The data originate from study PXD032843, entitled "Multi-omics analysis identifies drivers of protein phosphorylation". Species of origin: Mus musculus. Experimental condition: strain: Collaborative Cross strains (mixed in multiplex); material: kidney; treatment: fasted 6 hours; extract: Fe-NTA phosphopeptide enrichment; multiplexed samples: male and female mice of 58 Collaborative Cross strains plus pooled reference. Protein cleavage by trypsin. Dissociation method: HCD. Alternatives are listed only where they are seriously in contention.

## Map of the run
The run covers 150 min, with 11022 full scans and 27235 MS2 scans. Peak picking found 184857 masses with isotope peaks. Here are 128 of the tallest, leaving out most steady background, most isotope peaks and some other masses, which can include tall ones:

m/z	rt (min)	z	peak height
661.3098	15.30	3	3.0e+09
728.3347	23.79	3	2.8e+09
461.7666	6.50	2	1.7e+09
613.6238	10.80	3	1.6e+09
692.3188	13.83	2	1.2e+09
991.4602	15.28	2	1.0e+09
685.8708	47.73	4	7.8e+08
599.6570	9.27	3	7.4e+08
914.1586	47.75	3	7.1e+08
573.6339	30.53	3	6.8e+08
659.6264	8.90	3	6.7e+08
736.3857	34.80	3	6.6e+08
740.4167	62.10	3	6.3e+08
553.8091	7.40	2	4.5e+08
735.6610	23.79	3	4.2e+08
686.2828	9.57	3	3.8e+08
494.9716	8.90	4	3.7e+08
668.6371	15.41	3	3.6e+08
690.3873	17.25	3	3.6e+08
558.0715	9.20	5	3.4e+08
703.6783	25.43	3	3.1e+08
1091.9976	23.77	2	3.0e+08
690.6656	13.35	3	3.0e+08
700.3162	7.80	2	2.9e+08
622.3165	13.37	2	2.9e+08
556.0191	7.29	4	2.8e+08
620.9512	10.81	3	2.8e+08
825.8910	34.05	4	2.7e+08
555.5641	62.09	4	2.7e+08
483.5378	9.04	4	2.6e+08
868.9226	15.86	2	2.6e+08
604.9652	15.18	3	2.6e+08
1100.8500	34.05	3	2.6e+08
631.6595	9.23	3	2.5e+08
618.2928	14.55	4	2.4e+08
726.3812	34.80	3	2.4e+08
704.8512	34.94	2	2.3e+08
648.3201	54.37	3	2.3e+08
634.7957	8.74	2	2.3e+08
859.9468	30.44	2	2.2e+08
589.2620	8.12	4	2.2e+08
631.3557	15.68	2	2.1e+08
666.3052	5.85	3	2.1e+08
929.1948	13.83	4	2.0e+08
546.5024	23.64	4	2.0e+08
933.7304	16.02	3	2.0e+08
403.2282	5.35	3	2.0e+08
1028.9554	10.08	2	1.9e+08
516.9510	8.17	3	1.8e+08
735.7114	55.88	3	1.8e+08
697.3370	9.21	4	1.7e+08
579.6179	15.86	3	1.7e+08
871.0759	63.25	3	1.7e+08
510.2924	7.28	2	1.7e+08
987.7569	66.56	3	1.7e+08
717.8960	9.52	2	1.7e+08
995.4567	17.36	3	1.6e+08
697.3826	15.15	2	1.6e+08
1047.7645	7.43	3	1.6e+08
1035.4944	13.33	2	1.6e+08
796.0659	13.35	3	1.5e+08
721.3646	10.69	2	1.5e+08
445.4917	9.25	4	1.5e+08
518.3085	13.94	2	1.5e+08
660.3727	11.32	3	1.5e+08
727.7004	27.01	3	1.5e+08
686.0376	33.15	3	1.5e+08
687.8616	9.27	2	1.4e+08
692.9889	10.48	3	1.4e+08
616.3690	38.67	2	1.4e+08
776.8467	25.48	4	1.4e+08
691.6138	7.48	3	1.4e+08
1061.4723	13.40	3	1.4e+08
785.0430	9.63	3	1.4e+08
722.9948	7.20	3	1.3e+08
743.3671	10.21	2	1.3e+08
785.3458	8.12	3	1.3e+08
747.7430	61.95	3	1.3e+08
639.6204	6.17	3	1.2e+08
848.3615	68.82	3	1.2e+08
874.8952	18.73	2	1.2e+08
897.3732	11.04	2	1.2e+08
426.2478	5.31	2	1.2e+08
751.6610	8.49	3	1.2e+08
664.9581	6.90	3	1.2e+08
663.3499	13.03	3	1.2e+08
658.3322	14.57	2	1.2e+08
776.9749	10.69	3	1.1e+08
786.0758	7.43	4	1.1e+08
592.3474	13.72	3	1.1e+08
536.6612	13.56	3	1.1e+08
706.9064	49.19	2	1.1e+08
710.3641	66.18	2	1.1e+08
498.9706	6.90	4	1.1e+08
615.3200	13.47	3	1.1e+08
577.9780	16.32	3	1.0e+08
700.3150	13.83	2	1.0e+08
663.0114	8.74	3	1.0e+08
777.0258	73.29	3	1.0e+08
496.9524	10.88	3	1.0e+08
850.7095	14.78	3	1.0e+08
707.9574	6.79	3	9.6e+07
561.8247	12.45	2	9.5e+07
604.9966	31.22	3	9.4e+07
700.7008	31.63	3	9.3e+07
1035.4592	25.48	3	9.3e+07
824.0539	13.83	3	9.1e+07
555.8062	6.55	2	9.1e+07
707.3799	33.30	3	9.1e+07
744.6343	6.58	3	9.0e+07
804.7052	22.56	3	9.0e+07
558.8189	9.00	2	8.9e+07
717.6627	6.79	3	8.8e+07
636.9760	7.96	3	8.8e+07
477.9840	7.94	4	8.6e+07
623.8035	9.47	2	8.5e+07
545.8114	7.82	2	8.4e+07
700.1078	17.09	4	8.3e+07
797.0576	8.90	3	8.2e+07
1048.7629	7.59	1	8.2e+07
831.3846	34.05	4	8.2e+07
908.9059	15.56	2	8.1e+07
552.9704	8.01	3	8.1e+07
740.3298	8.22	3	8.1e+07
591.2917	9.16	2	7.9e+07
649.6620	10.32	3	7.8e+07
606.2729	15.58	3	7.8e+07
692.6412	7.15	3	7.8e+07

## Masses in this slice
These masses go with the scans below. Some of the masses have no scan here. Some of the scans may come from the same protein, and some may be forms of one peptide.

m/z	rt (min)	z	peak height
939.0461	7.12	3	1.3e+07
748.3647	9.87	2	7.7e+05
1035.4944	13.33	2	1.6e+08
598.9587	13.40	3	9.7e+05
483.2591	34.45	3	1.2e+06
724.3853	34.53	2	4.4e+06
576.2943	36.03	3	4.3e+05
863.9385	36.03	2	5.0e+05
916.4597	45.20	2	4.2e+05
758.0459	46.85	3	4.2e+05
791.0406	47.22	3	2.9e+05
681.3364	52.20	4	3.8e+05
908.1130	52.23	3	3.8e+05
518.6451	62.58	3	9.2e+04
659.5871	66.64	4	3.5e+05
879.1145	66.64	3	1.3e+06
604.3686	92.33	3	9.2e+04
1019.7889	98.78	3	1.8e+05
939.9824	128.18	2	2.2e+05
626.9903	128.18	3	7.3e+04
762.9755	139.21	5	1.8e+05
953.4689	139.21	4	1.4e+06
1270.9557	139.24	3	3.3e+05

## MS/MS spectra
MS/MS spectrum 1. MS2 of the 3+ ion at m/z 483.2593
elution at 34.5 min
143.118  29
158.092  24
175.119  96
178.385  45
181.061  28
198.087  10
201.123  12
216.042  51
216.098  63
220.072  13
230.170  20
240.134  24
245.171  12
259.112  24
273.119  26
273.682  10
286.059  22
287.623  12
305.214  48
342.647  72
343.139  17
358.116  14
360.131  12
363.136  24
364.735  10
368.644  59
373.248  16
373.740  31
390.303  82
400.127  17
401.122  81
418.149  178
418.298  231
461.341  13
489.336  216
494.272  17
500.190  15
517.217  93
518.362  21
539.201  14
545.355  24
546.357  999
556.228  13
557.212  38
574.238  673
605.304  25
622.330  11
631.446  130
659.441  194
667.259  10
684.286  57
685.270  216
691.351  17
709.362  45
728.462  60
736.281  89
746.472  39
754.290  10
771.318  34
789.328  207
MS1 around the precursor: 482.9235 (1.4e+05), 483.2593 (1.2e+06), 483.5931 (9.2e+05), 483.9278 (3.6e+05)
Best match: [TMTpro]-LAGISQGVY[Phospho]R
Reliability: confident
Peak assignments: 158.092 y1-NH3, 175.119 y1, 198.087 internal-SQ-H2O, 201.123 internal-IS, 216.042 imm(Y(ph)), 216.098 internal-SQ, 259.112 y3++, 273.119 internal-SQG, 287.623 y4++, 305.214 tag ion, 343.139 y5-NH3++, 390.303 a1, 400.127 internal-GVY[Phospho], 401.122 y2-NH3, 418.149 y2, 418.298 b1, 461.341 a2, 489.336 b2, 500.190 y3-NH3, 517.217 y3, 518.362 a3, 546.357 b3, 556.228 y4-H2O, 557.212 y4-NH3, 574.238 y4, 631.446 a4, 659.441 b4, 685.270 y5-NH3, 728.462 b5-H2O, 746.472 b5, 771.318 y6-H2O, 789.328 y6

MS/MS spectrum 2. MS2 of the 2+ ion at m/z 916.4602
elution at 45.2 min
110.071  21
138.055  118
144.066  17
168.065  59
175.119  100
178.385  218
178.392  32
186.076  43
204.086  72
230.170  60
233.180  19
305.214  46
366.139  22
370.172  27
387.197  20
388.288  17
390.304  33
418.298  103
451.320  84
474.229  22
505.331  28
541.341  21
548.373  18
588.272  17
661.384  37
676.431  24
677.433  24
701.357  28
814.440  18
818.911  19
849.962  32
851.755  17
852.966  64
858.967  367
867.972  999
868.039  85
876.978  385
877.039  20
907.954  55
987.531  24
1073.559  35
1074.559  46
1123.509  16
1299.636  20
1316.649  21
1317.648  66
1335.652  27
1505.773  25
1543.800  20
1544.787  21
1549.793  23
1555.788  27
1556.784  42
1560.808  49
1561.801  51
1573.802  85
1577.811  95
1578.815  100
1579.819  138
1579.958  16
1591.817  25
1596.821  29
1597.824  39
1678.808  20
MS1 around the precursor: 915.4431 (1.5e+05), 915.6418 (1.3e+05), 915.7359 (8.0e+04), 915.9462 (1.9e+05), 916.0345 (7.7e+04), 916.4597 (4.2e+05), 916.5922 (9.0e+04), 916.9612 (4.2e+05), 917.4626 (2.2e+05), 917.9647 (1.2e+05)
Best match: [TMTpro]-LSSS[Phospho]SATLLNSPDR
Reliability: tentative
Runners-up: [TMTpro]-LSS[Phospho]SSATLLNSPDR - tentative
The peaks do not settle the modification site.
Peak assignments for the first candidate: 175.119 y1, 305.214 tag ion, 370.172 y3-NH3, 387.197 y3, 390.304 a1, 418.298 b1, 474.229 y4, 505.331 b2, 588.272 y5, 661.384 b4-H3PO4, 701.357 y6, 814.440 y7, 907.954 p-NH3++, 1073.559 y10, 1074.559 y10 M+1, 1316.649 y13-H3PO4

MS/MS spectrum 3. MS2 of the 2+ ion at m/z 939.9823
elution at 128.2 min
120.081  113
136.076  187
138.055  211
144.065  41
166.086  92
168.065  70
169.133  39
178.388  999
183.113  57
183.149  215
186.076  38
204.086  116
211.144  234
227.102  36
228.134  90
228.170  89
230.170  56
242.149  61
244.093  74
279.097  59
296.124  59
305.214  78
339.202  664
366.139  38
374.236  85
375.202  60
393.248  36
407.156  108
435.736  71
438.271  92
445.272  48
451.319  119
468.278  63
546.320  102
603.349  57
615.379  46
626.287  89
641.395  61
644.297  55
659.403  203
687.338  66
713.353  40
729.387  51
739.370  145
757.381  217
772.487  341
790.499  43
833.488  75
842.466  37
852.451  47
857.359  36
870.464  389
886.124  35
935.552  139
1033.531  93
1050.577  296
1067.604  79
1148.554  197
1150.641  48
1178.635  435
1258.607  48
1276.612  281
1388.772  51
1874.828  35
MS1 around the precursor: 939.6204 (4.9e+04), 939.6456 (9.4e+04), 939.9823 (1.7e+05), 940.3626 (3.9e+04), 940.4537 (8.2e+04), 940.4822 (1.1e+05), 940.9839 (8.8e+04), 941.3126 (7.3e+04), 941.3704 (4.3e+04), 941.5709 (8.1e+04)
Best match: [TMTpro]-S[Phospho]ATLLYDQPLQVF
Reliability: confident
Peak assignments: 120.081 imm(F), 136.076 imm(Y), 166.086 y1, 183.149 internal-PL-CO, 211.144 internal-PL, 228.134 internal-QV, 242.149 internal-LQ, 244.093 internal-DQ, 279.097 internal-YD, 305.214 tag ion, 339.202 internal-QPL, 375.202 y3-H2O, 407.156 internal-YDQ, 438.271 internal-PLQV, 445.272 b2-H3PO4, 546.320 b3-H3PO4, 603.349 y5, 626.287 b3-H2O, 644.297 b3, 659.403 b4-H3PO4, 729.387 a4, 739.370 b4-H2O, 757.381 b4, 772.487 b5-H3PO4, 842.466 a5, 852.451 b5-H2O, 870.464 b5, 935.552 b6-H3PO4, 1033.531 b6, 1050.577 b7-H3PO4, 1148.554 b7, 1178.635 b8-H3PO4, 1258.607 b8-H2O, 1276.612 b8, 1388.772 b10-H3PO4

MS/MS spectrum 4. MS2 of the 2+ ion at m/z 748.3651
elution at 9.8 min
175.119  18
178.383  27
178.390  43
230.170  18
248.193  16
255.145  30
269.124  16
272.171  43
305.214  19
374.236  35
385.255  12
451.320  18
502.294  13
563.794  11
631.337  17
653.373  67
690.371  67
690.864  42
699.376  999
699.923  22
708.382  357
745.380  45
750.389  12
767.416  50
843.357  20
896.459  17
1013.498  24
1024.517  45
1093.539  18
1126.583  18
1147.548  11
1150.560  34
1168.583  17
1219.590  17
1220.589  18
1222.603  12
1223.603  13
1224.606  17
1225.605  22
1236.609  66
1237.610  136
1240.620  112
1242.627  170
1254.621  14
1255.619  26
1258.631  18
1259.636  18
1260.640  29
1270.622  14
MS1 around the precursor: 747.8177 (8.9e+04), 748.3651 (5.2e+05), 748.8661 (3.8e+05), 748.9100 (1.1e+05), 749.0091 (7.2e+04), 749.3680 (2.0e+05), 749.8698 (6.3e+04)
Best match: [TMTpro]-S[Phospho]QENPGNLPR
Reliability: confident
Peak assignments: 175.119 y1, 255.145 y2-NH3, 269.124 internal-NPG, 272.171 y2, 305.214 tag ion, 385.255 y3, 502.294 b2-H3PO4, 631.337 b3-H3PO4, 653.373 y6, 699.376 p-H3PO4++, 745.380 b4-H3PO4, 750.389 y7-NH3, 767.416 y7, 843.357 b4, 896.459 y8, 1013.498 b7-H3PO4, 1024.517 y9, 1126.583 b8-H3PO4

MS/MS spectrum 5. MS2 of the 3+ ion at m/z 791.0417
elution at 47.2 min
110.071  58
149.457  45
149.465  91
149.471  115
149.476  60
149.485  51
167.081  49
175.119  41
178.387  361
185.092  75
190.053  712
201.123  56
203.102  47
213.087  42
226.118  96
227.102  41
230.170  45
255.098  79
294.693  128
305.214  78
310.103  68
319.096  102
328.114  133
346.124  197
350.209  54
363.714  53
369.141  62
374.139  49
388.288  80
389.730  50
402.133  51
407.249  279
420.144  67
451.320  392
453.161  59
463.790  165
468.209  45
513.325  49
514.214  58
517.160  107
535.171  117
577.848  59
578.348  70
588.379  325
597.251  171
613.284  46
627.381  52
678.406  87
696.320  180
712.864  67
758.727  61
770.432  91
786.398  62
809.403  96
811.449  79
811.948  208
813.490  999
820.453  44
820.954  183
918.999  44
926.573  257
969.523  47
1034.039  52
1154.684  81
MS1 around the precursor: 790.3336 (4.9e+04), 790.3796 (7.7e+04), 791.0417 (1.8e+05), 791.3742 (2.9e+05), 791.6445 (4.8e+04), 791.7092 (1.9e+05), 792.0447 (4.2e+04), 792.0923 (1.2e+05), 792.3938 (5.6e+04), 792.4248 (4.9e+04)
Best match: [Acetyl]-M[Oxidation]ETDVTS[Phospho]DTVEVLPQHK[TMTpro]
Reliability: tentative
Runners-up: [Acetyl]-M[Oxidation]ETDVT[Phospho]SDTVEVLPQHK[TMTpro] - doubtful; [Acetyl]-M[Oxidation]ETDVTSDT[Phospho]VEVLPQHK[TMTpro] - doubtful
The peaks do not settle the modification site.
Peak assignments for the first candidate: 110.071 imm(H), 190.053 b1, 201.123 internal-VT, 226.118 internal-PQ, 255.098 b2-CH4SO, 294.693 y2++, 305.214 tag ion, 319.096 b2, 328.114 internal-ETD-H2O, 346.124 internal-ETD, 350.209 y3-NH3++, 402.133 b3-H2O, 407.249 y4++, 420.144 b3, 451.320 y1, 463.790 y5++, 513.325 y6++, 517.160 b4-H2O, 535.171 b4, 577.848 y7++, 578.348 y7++ M+1, 588.379 y2, 627.381 y8++, 813.490 y4, 820.453 y12-H3PO4++, 926.573 y5, 1154.684 y7

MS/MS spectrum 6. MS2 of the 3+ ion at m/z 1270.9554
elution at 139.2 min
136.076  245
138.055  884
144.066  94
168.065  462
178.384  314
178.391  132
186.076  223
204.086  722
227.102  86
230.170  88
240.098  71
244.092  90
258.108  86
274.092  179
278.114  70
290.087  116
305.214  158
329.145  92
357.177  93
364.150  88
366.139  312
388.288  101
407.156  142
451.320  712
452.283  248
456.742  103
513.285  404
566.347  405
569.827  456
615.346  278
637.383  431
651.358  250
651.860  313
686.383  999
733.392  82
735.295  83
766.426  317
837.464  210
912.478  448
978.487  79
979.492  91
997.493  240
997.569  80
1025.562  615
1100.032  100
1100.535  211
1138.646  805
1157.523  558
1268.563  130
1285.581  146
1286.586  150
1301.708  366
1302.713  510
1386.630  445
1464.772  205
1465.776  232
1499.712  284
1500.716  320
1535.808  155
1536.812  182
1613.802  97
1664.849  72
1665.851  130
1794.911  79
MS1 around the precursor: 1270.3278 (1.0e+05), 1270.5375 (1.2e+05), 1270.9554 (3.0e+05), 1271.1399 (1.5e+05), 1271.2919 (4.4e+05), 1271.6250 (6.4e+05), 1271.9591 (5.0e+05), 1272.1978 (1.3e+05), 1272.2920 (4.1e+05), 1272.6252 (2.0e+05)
Best match: [TMTpro]-FYAPELLYYAEQYNEILTQC[Carbamidomethyl]C[Carbamidomethyl]AEADK[TMTpro]
Reliability: confident
Peak assignments: 136.076 imm(Y), 227.102 internal-PE, 240.098 internal-EQ-H2O, 244.092 internal-NE, 258.108 internal-EQ, 278.114 internal-YN, 305.214 tag ion, 329.145 internal-AEQ, 357.177 internal-NEI, 364.150 internal-YAE, 407.156 internal-YNE, 451.320 y1, 452.283 b1, 566.347 y2, 615.346 b2, 637.383 y3, 686.383 b3, 766.426 y4, 837.464 y5, 912.478 b5, 979.492 y6-H2O, 997.493 y6, 997.569 a6, 1025.562 b6, 1138.646 b7, 1157.523 y7, 1268.563 y8-NH3, 1285.581 y8, 1286.586 y8 M+1, 1301.708 b8, 1302.713 b8 M+1, 1386.630 y9, 1464.772 b9, 1465.776 b9 M+1, 1499.712 y10, 1500.716 y10 M+1, 1535.808 b10, 1536.812 b10 M+1, 1664.849 b11, 1665.851 b11 M+1

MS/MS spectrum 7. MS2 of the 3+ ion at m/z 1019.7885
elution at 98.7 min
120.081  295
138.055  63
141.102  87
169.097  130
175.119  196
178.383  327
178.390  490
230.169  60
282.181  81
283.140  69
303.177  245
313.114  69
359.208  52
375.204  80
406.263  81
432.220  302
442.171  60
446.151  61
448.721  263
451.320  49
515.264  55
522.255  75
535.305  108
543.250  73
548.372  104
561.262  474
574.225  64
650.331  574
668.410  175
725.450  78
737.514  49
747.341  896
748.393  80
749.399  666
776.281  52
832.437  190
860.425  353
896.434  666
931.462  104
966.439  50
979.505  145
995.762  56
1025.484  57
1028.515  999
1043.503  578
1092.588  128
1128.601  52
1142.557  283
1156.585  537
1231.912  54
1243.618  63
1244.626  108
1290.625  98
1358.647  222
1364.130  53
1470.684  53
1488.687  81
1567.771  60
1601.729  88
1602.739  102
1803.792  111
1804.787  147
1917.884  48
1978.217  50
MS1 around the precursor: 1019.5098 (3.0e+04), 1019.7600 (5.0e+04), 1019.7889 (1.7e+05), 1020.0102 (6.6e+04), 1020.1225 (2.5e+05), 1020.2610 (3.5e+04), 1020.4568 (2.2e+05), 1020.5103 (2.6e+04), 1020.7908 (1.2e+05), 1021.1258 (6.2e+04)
Best match: [TMTpro]-TEDVM[Oxidation]FISDNES[Phospho]FNPALWEEQR
Reliability: confident
Peak assignments: 120.081 imm(F), 141.102 internal-PA-CO, 169.097 internal-PA, 175.119 y1, 282.181 internal-PAL, 283.140 internal-NPA, 303.177 y2, 406.263 b1, 432.220 y3, 446.151 internal-SDNE, 535.305 b2, 543.250 y4-H2O, 561.262 y4, 650.331 b3, 747.341 y5, 749.399 b4, 832.437 b5-CH4SO, 860.425 y6, 896.434 b5, 931.462 y7, 979.505 b6-CH4SO, 1025.484 b6-H2O, 1028.515 y8, 1043.503 b6, 1092.588 b7-CH4SO, 1128.601 a7, 1142.557 y9, 1156.585 b7, 1243.618 b8, 1358.647 b9, 1601.729 b11, 1602.739 b11 M+1, 1803.792 y15-H3PO4, 1804.787 y15-H3PO4 M+1

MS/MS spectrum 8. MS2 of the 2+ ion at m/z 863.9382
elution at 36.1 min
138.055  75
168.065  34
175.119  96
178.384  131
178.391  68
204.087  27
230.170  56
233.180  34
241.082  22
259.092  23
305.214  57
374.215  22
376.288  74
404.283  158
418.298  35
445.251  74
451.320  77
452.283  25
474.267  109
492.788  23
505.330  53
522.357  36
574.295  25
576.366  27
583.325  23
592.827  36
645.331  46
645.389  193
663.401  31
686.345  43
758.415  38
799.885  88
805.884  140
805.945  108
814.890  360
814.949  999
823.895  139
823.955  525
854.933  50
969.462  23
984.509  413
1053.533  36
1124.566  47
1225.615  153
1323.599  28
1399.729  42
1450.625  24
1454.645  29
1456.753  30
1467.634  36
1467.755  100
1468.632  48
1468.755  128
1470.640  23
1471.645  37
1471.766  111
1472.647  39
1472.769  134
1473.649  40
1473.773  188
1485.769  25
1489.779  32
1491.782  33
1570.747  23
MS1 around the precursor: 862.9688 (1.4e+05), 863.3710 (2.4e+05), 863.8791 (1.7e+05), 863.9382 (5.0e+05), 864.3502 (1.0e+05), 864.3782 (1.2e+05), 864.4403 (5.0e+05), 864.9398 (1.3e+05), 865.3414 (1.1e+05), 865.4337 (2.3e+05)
Best match: [TMTpro]-VTAS[Phospho]PELAEAAAGR
Reliability: confident
Peak assignments: 175.119 y1, 305.214 tag ion, 374.215 y4, 376.288 a1, 404.283 b1, 445.251 y5, 505.330 b2, 574.295 y6, 576.366 b3, 645.331 y7, 645.389 b4-H3PO4, 758.415 y8, 814.949 p-H3PO4++, 854.933 p-H2O++, 969.462 b6, 984.509 y10, 1053.533 y11-H3PO4, 1124.566 y12-H3PO4, 1225.615 y13-H3PO4, 1323.599 y13

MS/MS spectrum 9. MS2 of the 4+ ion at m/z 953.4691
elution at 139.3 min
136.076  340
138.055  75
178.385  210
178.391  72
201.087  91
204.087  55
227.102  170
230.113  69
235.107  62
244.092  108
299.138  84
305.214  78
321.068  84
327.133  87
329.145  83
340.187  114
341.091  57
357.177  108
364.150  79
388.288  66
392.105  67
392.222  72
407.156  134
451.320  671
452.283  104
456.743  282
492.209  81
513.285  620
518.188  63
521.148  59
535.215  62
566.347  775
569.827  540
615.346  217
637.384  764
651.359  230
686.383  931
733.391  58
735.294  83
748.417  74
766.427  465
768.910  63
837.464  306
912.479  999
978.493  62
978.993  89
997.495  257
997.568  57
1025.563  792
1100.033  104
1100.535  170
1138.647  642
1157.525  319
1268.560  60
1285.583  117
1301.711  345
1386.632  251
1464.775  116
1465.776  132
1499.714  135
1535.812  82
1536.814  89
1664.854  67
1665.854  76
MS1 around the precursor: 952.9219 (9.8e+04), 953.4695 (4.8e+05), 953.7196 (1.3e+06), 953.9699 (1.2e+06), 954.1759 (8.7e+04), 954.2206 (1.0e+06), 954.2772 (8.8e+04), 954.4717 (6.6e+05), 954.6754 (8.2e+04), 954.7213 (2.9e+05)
Same neutral mass as scan 6, in a different charge state and at about the same time. The peaks in common include scan 6's y3, y4, y5, y6, y7, y8, y9 and y10.
Best match: [TMTpro]-FYAPELLYYAEQYNEILTQC[Carbamidomethyl]C[Carbamidomethyl]AEADK[TMTpro]
Reliability: confident
Peak assignments: 136.076 imm(Y), 201.087 internal-AE, 227.102 internal-PE, 230.113 internal-TQ, 235.107 internal-YA, 244.092 internal-NE, 299.138 internal-YY-CO, 305.214 tag ion, 321.068 internal-C[Carbamidomethyl]C[Carbamidomethyl], 327.133 internal-YY, 329.145 internal-AEQ, 340.187 internal-PEL, 357.177 internal-NEI, 364.150 internal-YAE, 392.105 internal-C[Carbamidomethyl]C[Carbamidomethyl]A, 407.156 internal-YNE, 451.320 y1, 452.283 b1, 492.209 internal-YAEQ, 521.148 internal-C[Carbamidomethyl]C[Carbamidomethyl]AE, 535.215 internal-EQYN, 566.347 y2, 615.346 b2, 637.384 y3, 686.383 b3, 748.417 y4-H2O, 766.427 y4, 837.464 y5, 912.479 b5, 997.495 y6, 997.568 a6, 1025.563 b6, 1138.647 b7, 1157.525 y7, 1268.560 y8-NH3, 1285.583 y8, 1301.711 b8, 1386.632 y9, 1464.775 b9, 1465.776 b9 M+1, 1499.714 y10, 1535.812 b10, 1536.814 b10 M+1, 1664.854 b11, 1665.854 b11 M+1

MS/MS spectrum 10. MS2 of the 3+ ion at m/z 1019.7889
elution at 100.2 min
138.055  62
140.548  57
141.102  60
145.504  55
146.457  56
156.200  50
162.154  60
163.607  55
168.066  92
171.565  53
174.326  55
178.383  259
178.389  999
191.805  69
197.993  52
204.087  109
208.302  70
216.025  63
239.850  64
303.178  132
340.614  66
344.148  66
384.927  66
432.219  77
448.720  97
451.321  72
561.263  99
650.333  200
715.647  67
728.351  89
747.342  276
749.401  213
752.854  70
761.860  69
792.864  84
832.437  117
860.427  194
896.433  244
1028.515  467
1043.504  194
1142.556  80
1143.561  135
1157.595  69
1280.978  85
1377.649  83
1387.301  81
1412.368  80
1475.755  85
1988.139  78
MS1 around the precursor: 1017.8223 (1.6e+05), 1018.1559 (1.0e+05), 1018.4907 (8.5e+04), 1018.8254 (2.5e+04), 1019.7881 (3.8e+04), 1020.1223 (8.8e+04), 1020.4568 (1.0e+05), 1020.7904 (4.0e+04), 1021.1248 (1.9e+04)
Same precursor as scan 7, but 2 min later. A modification may sit on another residue here, which would move the fragments between the two sites. Recurring here: scan 7's b6, y2, y3, y4, y5, y6, y8 and y9.
Best match: [TMTpro]-TEDVM[Oxidation]FIS[Phospho]DNESFNPALWEEQR
Reliability: tentative
Runners-up: [TMTpro]-TEDVM[Oxidation]FISDNES[Phospho]FNPALWEEQR - tentative
The peaks do not settle the modification site.
Peak assignments for the first candidate: 303.178 y2, 344.148 internal-EDV, 432.219 y3, 561.263 y4, 650.333 b3, 747.342 y5, 749.401 b4, 832.437 b5-CH4SO, 860.427 y6, 896.433 b5, 1028.515 y8, 1043.504 b6, 1142.556 y9

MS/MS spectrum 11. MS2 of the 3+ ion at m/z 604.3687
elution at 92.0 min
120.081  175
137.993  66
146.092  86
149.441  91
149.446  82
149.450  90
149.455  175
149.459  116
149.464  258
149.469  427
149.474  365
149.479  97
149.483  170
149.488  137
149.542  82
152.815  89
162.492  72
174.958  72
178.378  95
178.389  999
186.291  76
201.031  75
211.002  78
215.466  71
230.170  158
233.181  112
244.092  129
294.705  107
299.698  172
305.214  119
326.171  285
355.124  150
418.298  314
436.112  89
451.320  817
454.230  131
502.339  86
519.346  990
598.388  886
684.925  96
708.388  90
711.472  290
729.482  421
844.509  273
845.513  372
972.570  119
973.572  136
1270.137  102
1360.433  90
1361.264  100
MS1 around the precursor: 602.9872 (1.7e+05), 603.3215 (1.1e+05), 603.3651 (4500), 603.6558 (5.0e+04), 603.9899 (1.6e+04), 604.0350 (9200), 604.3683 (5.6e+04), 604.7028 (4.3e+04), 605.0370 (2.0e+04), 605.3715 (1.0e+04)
Best match: [TMTpro]-LTPLDQQLFK[TMTpro]
Reliability: confident
Peak assignments: 120.081 imm(F), 244.092 internal-DQ, 299.698 y2++, 305.214 tag ion, 326.171 internal-PLD, 418.298 b1, 451.320 y1, 454.230 internal-PLDQ, 519.346 b2, 598.388 y2, 711.472 y3, 729.482 b4, 844.509 b5, 972.570 b6, 973.572 b6 M+1

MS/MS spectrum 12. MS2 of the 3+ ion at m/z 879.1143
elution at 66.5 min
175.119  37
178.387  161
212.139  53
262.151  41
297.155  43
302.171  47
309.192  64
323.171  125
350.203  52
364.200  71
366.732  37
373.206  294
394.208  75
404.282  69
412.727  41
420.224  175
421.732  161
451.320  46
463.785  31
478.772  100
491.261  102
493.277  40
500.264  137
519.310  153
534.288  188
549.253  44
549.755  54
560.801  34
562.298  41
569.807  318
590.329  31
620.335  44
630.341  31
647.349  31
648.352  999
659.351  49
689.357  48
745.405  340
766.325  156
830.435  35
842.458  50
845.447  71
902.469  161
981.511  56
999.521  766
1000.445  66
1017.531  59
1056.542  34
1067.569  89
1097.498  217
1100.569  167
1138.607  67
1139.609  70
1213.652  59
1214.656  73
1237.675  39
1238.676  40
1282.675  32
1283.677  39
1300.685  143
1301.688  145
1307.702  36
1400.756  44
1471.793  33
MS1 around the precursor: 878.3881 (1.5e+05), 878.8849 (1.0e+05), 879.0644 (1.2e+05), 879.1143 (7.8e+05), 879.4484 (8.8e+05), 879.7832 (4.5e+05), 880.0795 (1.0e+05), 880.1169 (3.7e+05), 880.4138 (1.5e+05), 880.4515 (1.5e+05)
Best match: [TMTpro]-VDEPPPQAVSLTPGGVS[Phospho]SSALSR
Reliability: fairly confident
Peak assignments: 175.119 y1, 262.151 y2, 297.155 internal-PQA, 302.171 internal-SLT, 323.171 internal-PPQ, 394.208 internal-PPQA, 404.282 b1, 420.224 internal-PPPQ, 491.261 internal-PPPQA, 493.277 internal-PPQAV, 500.264 y11-H3PO4++, 519.310 b2, 549.253 y11++, 549.755 y11++ M+1, 590.329 internal-PPPQAV, 620.335 y6, 630.341 b3-H2O, 648.352 b3, 689.357 y7-H3PO4, 745.405 b4, 842.458 b5, 845.447 y9-H3PO4, 902.469 y10-H3PO4, 999.521 y11-H3PO4, 1000.445 y10, 1067.569 b7, 1097.498 y11, 1100.569 y12-H3PO4, 1138.607 b8, 1139.609 b8 M+1, 1213.652 y13-H3PO4, 1214.656 y13-H3PO4 M+1, 1237.675 b9, 1238.676 b9 M+1, 1300.685 y14-H3PO4, 1301.688 y14-H3PO4 M+1

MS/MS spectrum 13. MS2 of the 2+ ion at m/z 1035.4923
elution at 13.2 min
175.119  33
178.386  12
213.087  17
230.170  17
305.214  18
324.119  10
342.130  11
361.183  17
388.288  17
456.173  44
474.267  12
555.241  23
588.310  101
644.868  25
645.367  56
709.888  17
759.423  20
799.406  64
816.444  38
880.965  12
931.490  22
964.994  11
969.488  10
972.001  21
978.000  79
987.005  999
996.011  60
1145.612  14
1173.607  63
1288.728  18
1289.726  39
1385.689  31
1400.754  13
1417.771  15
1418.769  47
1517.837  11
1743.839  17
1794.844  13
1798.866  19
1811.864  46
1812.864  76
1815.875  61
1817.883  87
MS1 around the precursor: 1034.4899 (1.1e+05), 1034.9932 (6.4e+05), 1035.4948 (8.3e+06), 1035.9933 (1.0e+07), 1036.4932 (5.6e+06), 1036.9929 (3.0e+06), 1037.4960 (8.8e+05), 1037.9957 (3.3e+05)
Best match: [Acetyl]-S[Phospho]TENVEGK[TMTpro]PNNLGER
Reliability: leaning
Runners-up: [Acetyl]-ST[Phospho]ENVEGK[TMTpro]PNNLGER - doubtful
The peaks do not settle the modification site.
Peak assignments for the first candidate: 175.119 y1, 213.087 b2-H3PO4, 305.214 tag ion, 342.130 b3-H3PO4, 361.183 y3, 456.173 b4-H3PO4, 474.267 y4, 555.241 b5-H3PO4, 588.310 y5, 644.868 y9++, 799.406 y7, 1173.607 b8-H3PO4, 1288.728 y9, 1400.754 y10-NH3, 1417.771 y10

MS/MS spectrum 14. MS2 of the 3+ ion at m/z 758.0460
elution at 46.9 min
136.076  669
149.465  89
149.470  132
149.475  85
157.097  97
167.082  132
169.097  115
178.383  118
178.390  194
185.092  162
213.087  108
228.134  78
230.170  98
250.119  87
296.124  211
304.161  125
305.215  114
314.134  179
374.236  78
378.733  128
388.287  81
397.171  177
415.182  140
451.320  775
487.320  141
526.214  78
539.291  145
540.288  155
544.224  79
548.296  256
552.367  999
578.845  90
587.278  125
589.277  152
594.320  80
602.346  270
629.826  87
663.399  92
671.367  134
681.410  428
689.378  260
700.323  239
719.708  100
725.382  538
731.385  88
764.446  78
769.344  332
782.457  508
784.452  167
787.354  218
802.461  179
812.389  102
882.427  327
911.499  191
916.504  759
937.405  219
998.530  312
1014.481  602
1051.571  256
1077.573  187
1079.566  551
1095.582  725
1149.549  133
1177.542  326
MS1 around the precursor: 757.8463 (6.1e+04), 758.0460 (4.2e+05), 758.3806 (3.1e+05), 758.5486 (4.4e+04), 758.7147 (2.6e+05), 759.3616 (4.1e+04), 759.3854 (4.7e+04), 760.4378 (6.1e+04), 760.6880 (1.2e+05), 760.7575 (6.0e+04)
Best match: [TMTpro]-S[Phospho]LDSINYPSETETK[TMTpro]
Reliability: confident
Peak assignments: 136.076 imm(Y), 157.097 internal-PS-CO, 167.082 internal-PS-H2O, 185.092 internal-PS, 228.134 internal-IN, 296.124 internal-PSE-H2O, 305.215 tag ion, 314.134 internal-PSE, 415.182 internal-PSET, 451.320 y1, 487.320 b2-H3PO4, 539.291 y7-H2O++, 544.224 internal-PSETE, 548.296 y7++, 552.367 y2, 602.346 b3-H3PO4, 629.826 y8++, 663.399 y3-H2O, 681.410 y3, 689.378 b4-H3PO4, 700.323 b3, 725.382 p-H3PO4+++, 764.446 y4-H2O, 769.344 b4-H2O, 782.457 y4, 787.354 b4, 802.461 b5-H3PO4, 882.427 b5-H2O, 911.499 y5, 916.504 b6-H3PO4, 998.530 y6, 1014.481 b6, 1077.573 y7-H2O, 1079.566 b7-H3PO4, 1095.582 y7, 1149.549 a7, 1177.542 b7

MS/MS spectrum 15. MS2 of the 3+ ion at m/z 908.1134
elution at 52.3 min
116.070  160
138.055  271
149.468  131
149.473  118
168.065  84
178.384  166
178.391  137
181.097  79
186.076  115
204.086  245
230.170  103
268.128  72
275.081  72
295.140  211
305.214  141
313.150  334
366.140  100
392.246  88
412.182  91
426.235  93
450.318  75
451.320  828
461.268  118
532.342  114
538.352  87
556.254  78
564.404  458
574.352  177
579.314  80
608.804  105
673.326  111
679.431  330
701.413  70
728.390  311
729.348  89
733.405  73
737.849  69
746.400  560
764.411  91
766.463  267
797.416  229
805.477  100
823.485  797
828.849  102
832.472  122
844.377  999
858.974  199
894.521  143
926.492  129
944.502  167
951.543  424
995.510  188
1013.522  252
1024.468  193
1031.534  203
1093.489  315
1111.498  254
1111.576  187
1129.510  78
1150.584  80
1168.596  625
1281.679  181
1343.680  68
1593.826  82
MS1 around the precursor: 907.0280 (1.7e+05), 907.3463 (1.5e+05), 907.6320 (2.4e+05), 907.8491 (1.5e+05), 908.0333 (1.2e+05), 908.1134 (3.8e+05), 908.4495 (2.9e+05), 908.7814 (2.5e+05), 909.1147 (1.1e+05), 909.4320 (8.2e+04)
Best match: [TMTpro]-SS[Phospho]LGDPTSPSQLGC[Carbamidomethyl]GAGSDLK[TMTpro]
Reliability: fairly confident
Peak assignments: 275.081 internal-GC[Carbamidomethyl]G, 295.140 internal-PSQ-H2O, 305.214 tag ion, 313.150 internal-PSQ, 392.246 b1, 426.235 internal-PSQL, 451.320 y1, 461.268 b2-H3PO4, 564.404 y2, 574.352 b3-H3PO4, 679.431 y3, 729.348 b4, 746.400 b5-H3PO4, 766.463 y4, 797.416 y13++, 805.477 y5-H2O, 823.485 y5, 844.377 b5, 894.521 y6, 944.502 b7-H3PO4, 951.543 y7, 1024.468 b7-H2O, 1031.534 b8-H3PO4, 1111.498 b8-H2O, 1111.576 y8, 1129.510 b8, 1150.584 y9-H2O, 1168.596 y9, 1281.679 y10, 1343.680 b11-H3PO4, 1593.826 y13

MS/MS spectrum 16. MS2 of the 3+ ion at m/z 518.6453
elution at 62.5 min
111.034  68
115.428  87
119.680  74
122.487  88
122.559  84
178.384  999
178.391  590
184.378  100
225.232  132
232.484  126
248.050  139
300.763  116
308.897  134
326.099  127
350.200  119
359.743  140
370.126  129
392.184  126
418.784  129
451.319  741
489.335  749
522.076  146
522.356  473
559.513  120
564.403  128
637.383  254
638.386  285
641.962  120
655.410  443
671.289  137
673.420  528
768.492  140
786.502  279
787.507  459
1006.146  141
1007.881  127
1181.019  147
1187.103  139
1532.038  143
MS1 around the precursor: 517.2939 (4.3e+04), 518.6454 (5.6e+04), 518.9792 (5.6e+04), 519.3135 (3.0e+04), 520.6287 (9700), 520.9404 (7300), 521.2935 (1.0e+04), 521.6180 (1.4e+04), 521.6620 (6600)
Best match: [TMTpro]-LAPSLMDAK[TMTpro]
Reliability: confident
Peak assignments: 451.319 y1, 489.335 b2, 522.356 y2, 637.383 y3, 655.410 b4-H2O, 673.420 b4, 768.492 b5-H2O, 786.502 b5

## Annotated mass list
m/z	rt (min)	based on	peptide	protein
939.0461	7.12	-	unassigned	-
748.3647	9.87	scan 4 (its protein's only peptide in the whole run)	[TMTpro]-S[Phospho]QENPGNLPR	Fam234a (rests on one peptide)
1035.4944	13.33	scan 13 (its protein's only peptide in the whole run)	[Acetyl]-S[Phospho]TENVEGK[TMTpro]PNNLGER (site uncertain)	Slc4a4 (or a close relative) (rests on one peptide)
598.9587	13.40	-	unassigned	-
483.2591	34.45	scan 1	[TMTpro]-LAGISQGVY[Phospho]R	Acad11
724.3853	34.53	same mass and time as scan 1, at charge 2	[TMTpro]-LAGISQGVY[Phospho]R	Acad11
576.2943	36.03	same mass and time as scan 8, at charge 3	[TMTpro]-VTAS[Phospho]PELAEAAAGR	Mindy2
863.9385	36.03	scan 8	[TMTpro]-VTAS[Phospho]PELAEAAAGR	Mindy2
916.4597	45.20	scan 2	[TMTpro]-LSSS[Phospho]SATLLNSPDR (site uncertain)	Map7
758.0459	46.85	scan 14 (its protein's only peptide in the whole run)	[TMTpro]-S[Phospho]LDSINYPSETETK[TMTpro]	Plekhg1 (rests on one peptide)
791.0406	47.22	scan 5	[Acetyl]-M[Oxidation]ETDVTS[Phospho]DTVEVLPQHK[TMTpro] (site uncertain)	Acad11
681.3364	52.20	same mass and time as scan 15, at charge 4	[TMTpro]-SS[Phospho]LGDPTSPSQLGC[Carbamidomethyl]GAGSDLK[TMTpro]	Mindy2
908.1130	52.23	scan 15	[TMTpro]-SS[Phospho]LGDPTSPSQLGC[Carbamidomethyl]GAGSDLK[TMTpro]	Mindy2
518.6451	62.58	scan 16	[TMTpro]-LAPSLMDAK[TMTpro]	Keg1
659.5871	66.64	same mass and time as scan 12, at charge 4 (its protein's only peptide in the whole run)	[TMTpro]-VDEPPPQAVSLTPGGVS[Phospho]SSALSR	Esam (rests on one peptide)
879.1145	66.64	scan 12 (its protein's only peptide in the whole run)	[TMTpro]-VDEPPPQAVSLTPGGVS[Phospho]SSALSR	Esam (rests on one peptide)
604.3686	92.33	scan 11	[TMTpro]-LTPLDQQLFK[TMTpro]	Keg1
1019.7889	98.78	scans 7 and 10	[TMTpro]-TEDVM[Oxidation]FISDNES[Phospho]FNPALWEEQR	Erbin
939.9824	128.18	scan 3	[TMTpro]-S[Phospho]ATLLYDQPLQVF	Erbin
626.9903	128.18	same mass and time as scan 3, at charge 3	[TMTpro]-S[Phospho]ATLLYDQPLQVF	Erbin
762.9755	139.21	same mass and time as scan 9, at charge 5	[TMTpro]-FYAPELLYYAEQYNEILTQC[Carbamidomethyl]C[Carbamidomethyl]AEADK[TMTpro]	Alb
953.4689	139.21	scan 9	[TMTpro]-FYAPELLYYAEQYNEILTQC[Carbamidomethyl]C[Carbamidomethyl]AEADK[TMTpro]	Alb
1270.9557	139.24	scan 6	[TMTpro]-FYAPELLYYAEQYNEILTQC[Carbamidomethyl]C[Carbamidomethyl]AEADK[TMTpro]	Alb

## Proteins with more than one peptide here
- Scans 1 and 5: 2 peptides of Acyl-CoA dehydrogenase family member 11 (Acad11, Q80XL6). These scans cover residues 1-17 and 315-324 of its 779 residues.
- Scans 3, 7 and 10: 2 peptides of Erbin (Erbin, Q80TH2). These scans cover residues 433-454 and 912-924 of its 1402 residues.
- Scans 8 and 15: 2 peptides of Ubiquitin carboxyl-terminal hydrolase MINDY-2 (Mindy2, Q6PDI6). These scans cover residues 56-76 and 96-109 of its 601 residues.
- Scans 11 and 16: 2 peptides of Glycine N-acyltransferase-like protein Keg1 (Keg1, Q9DCY0). These scans cover residues 142-150 and 159-168 of its 295 residues.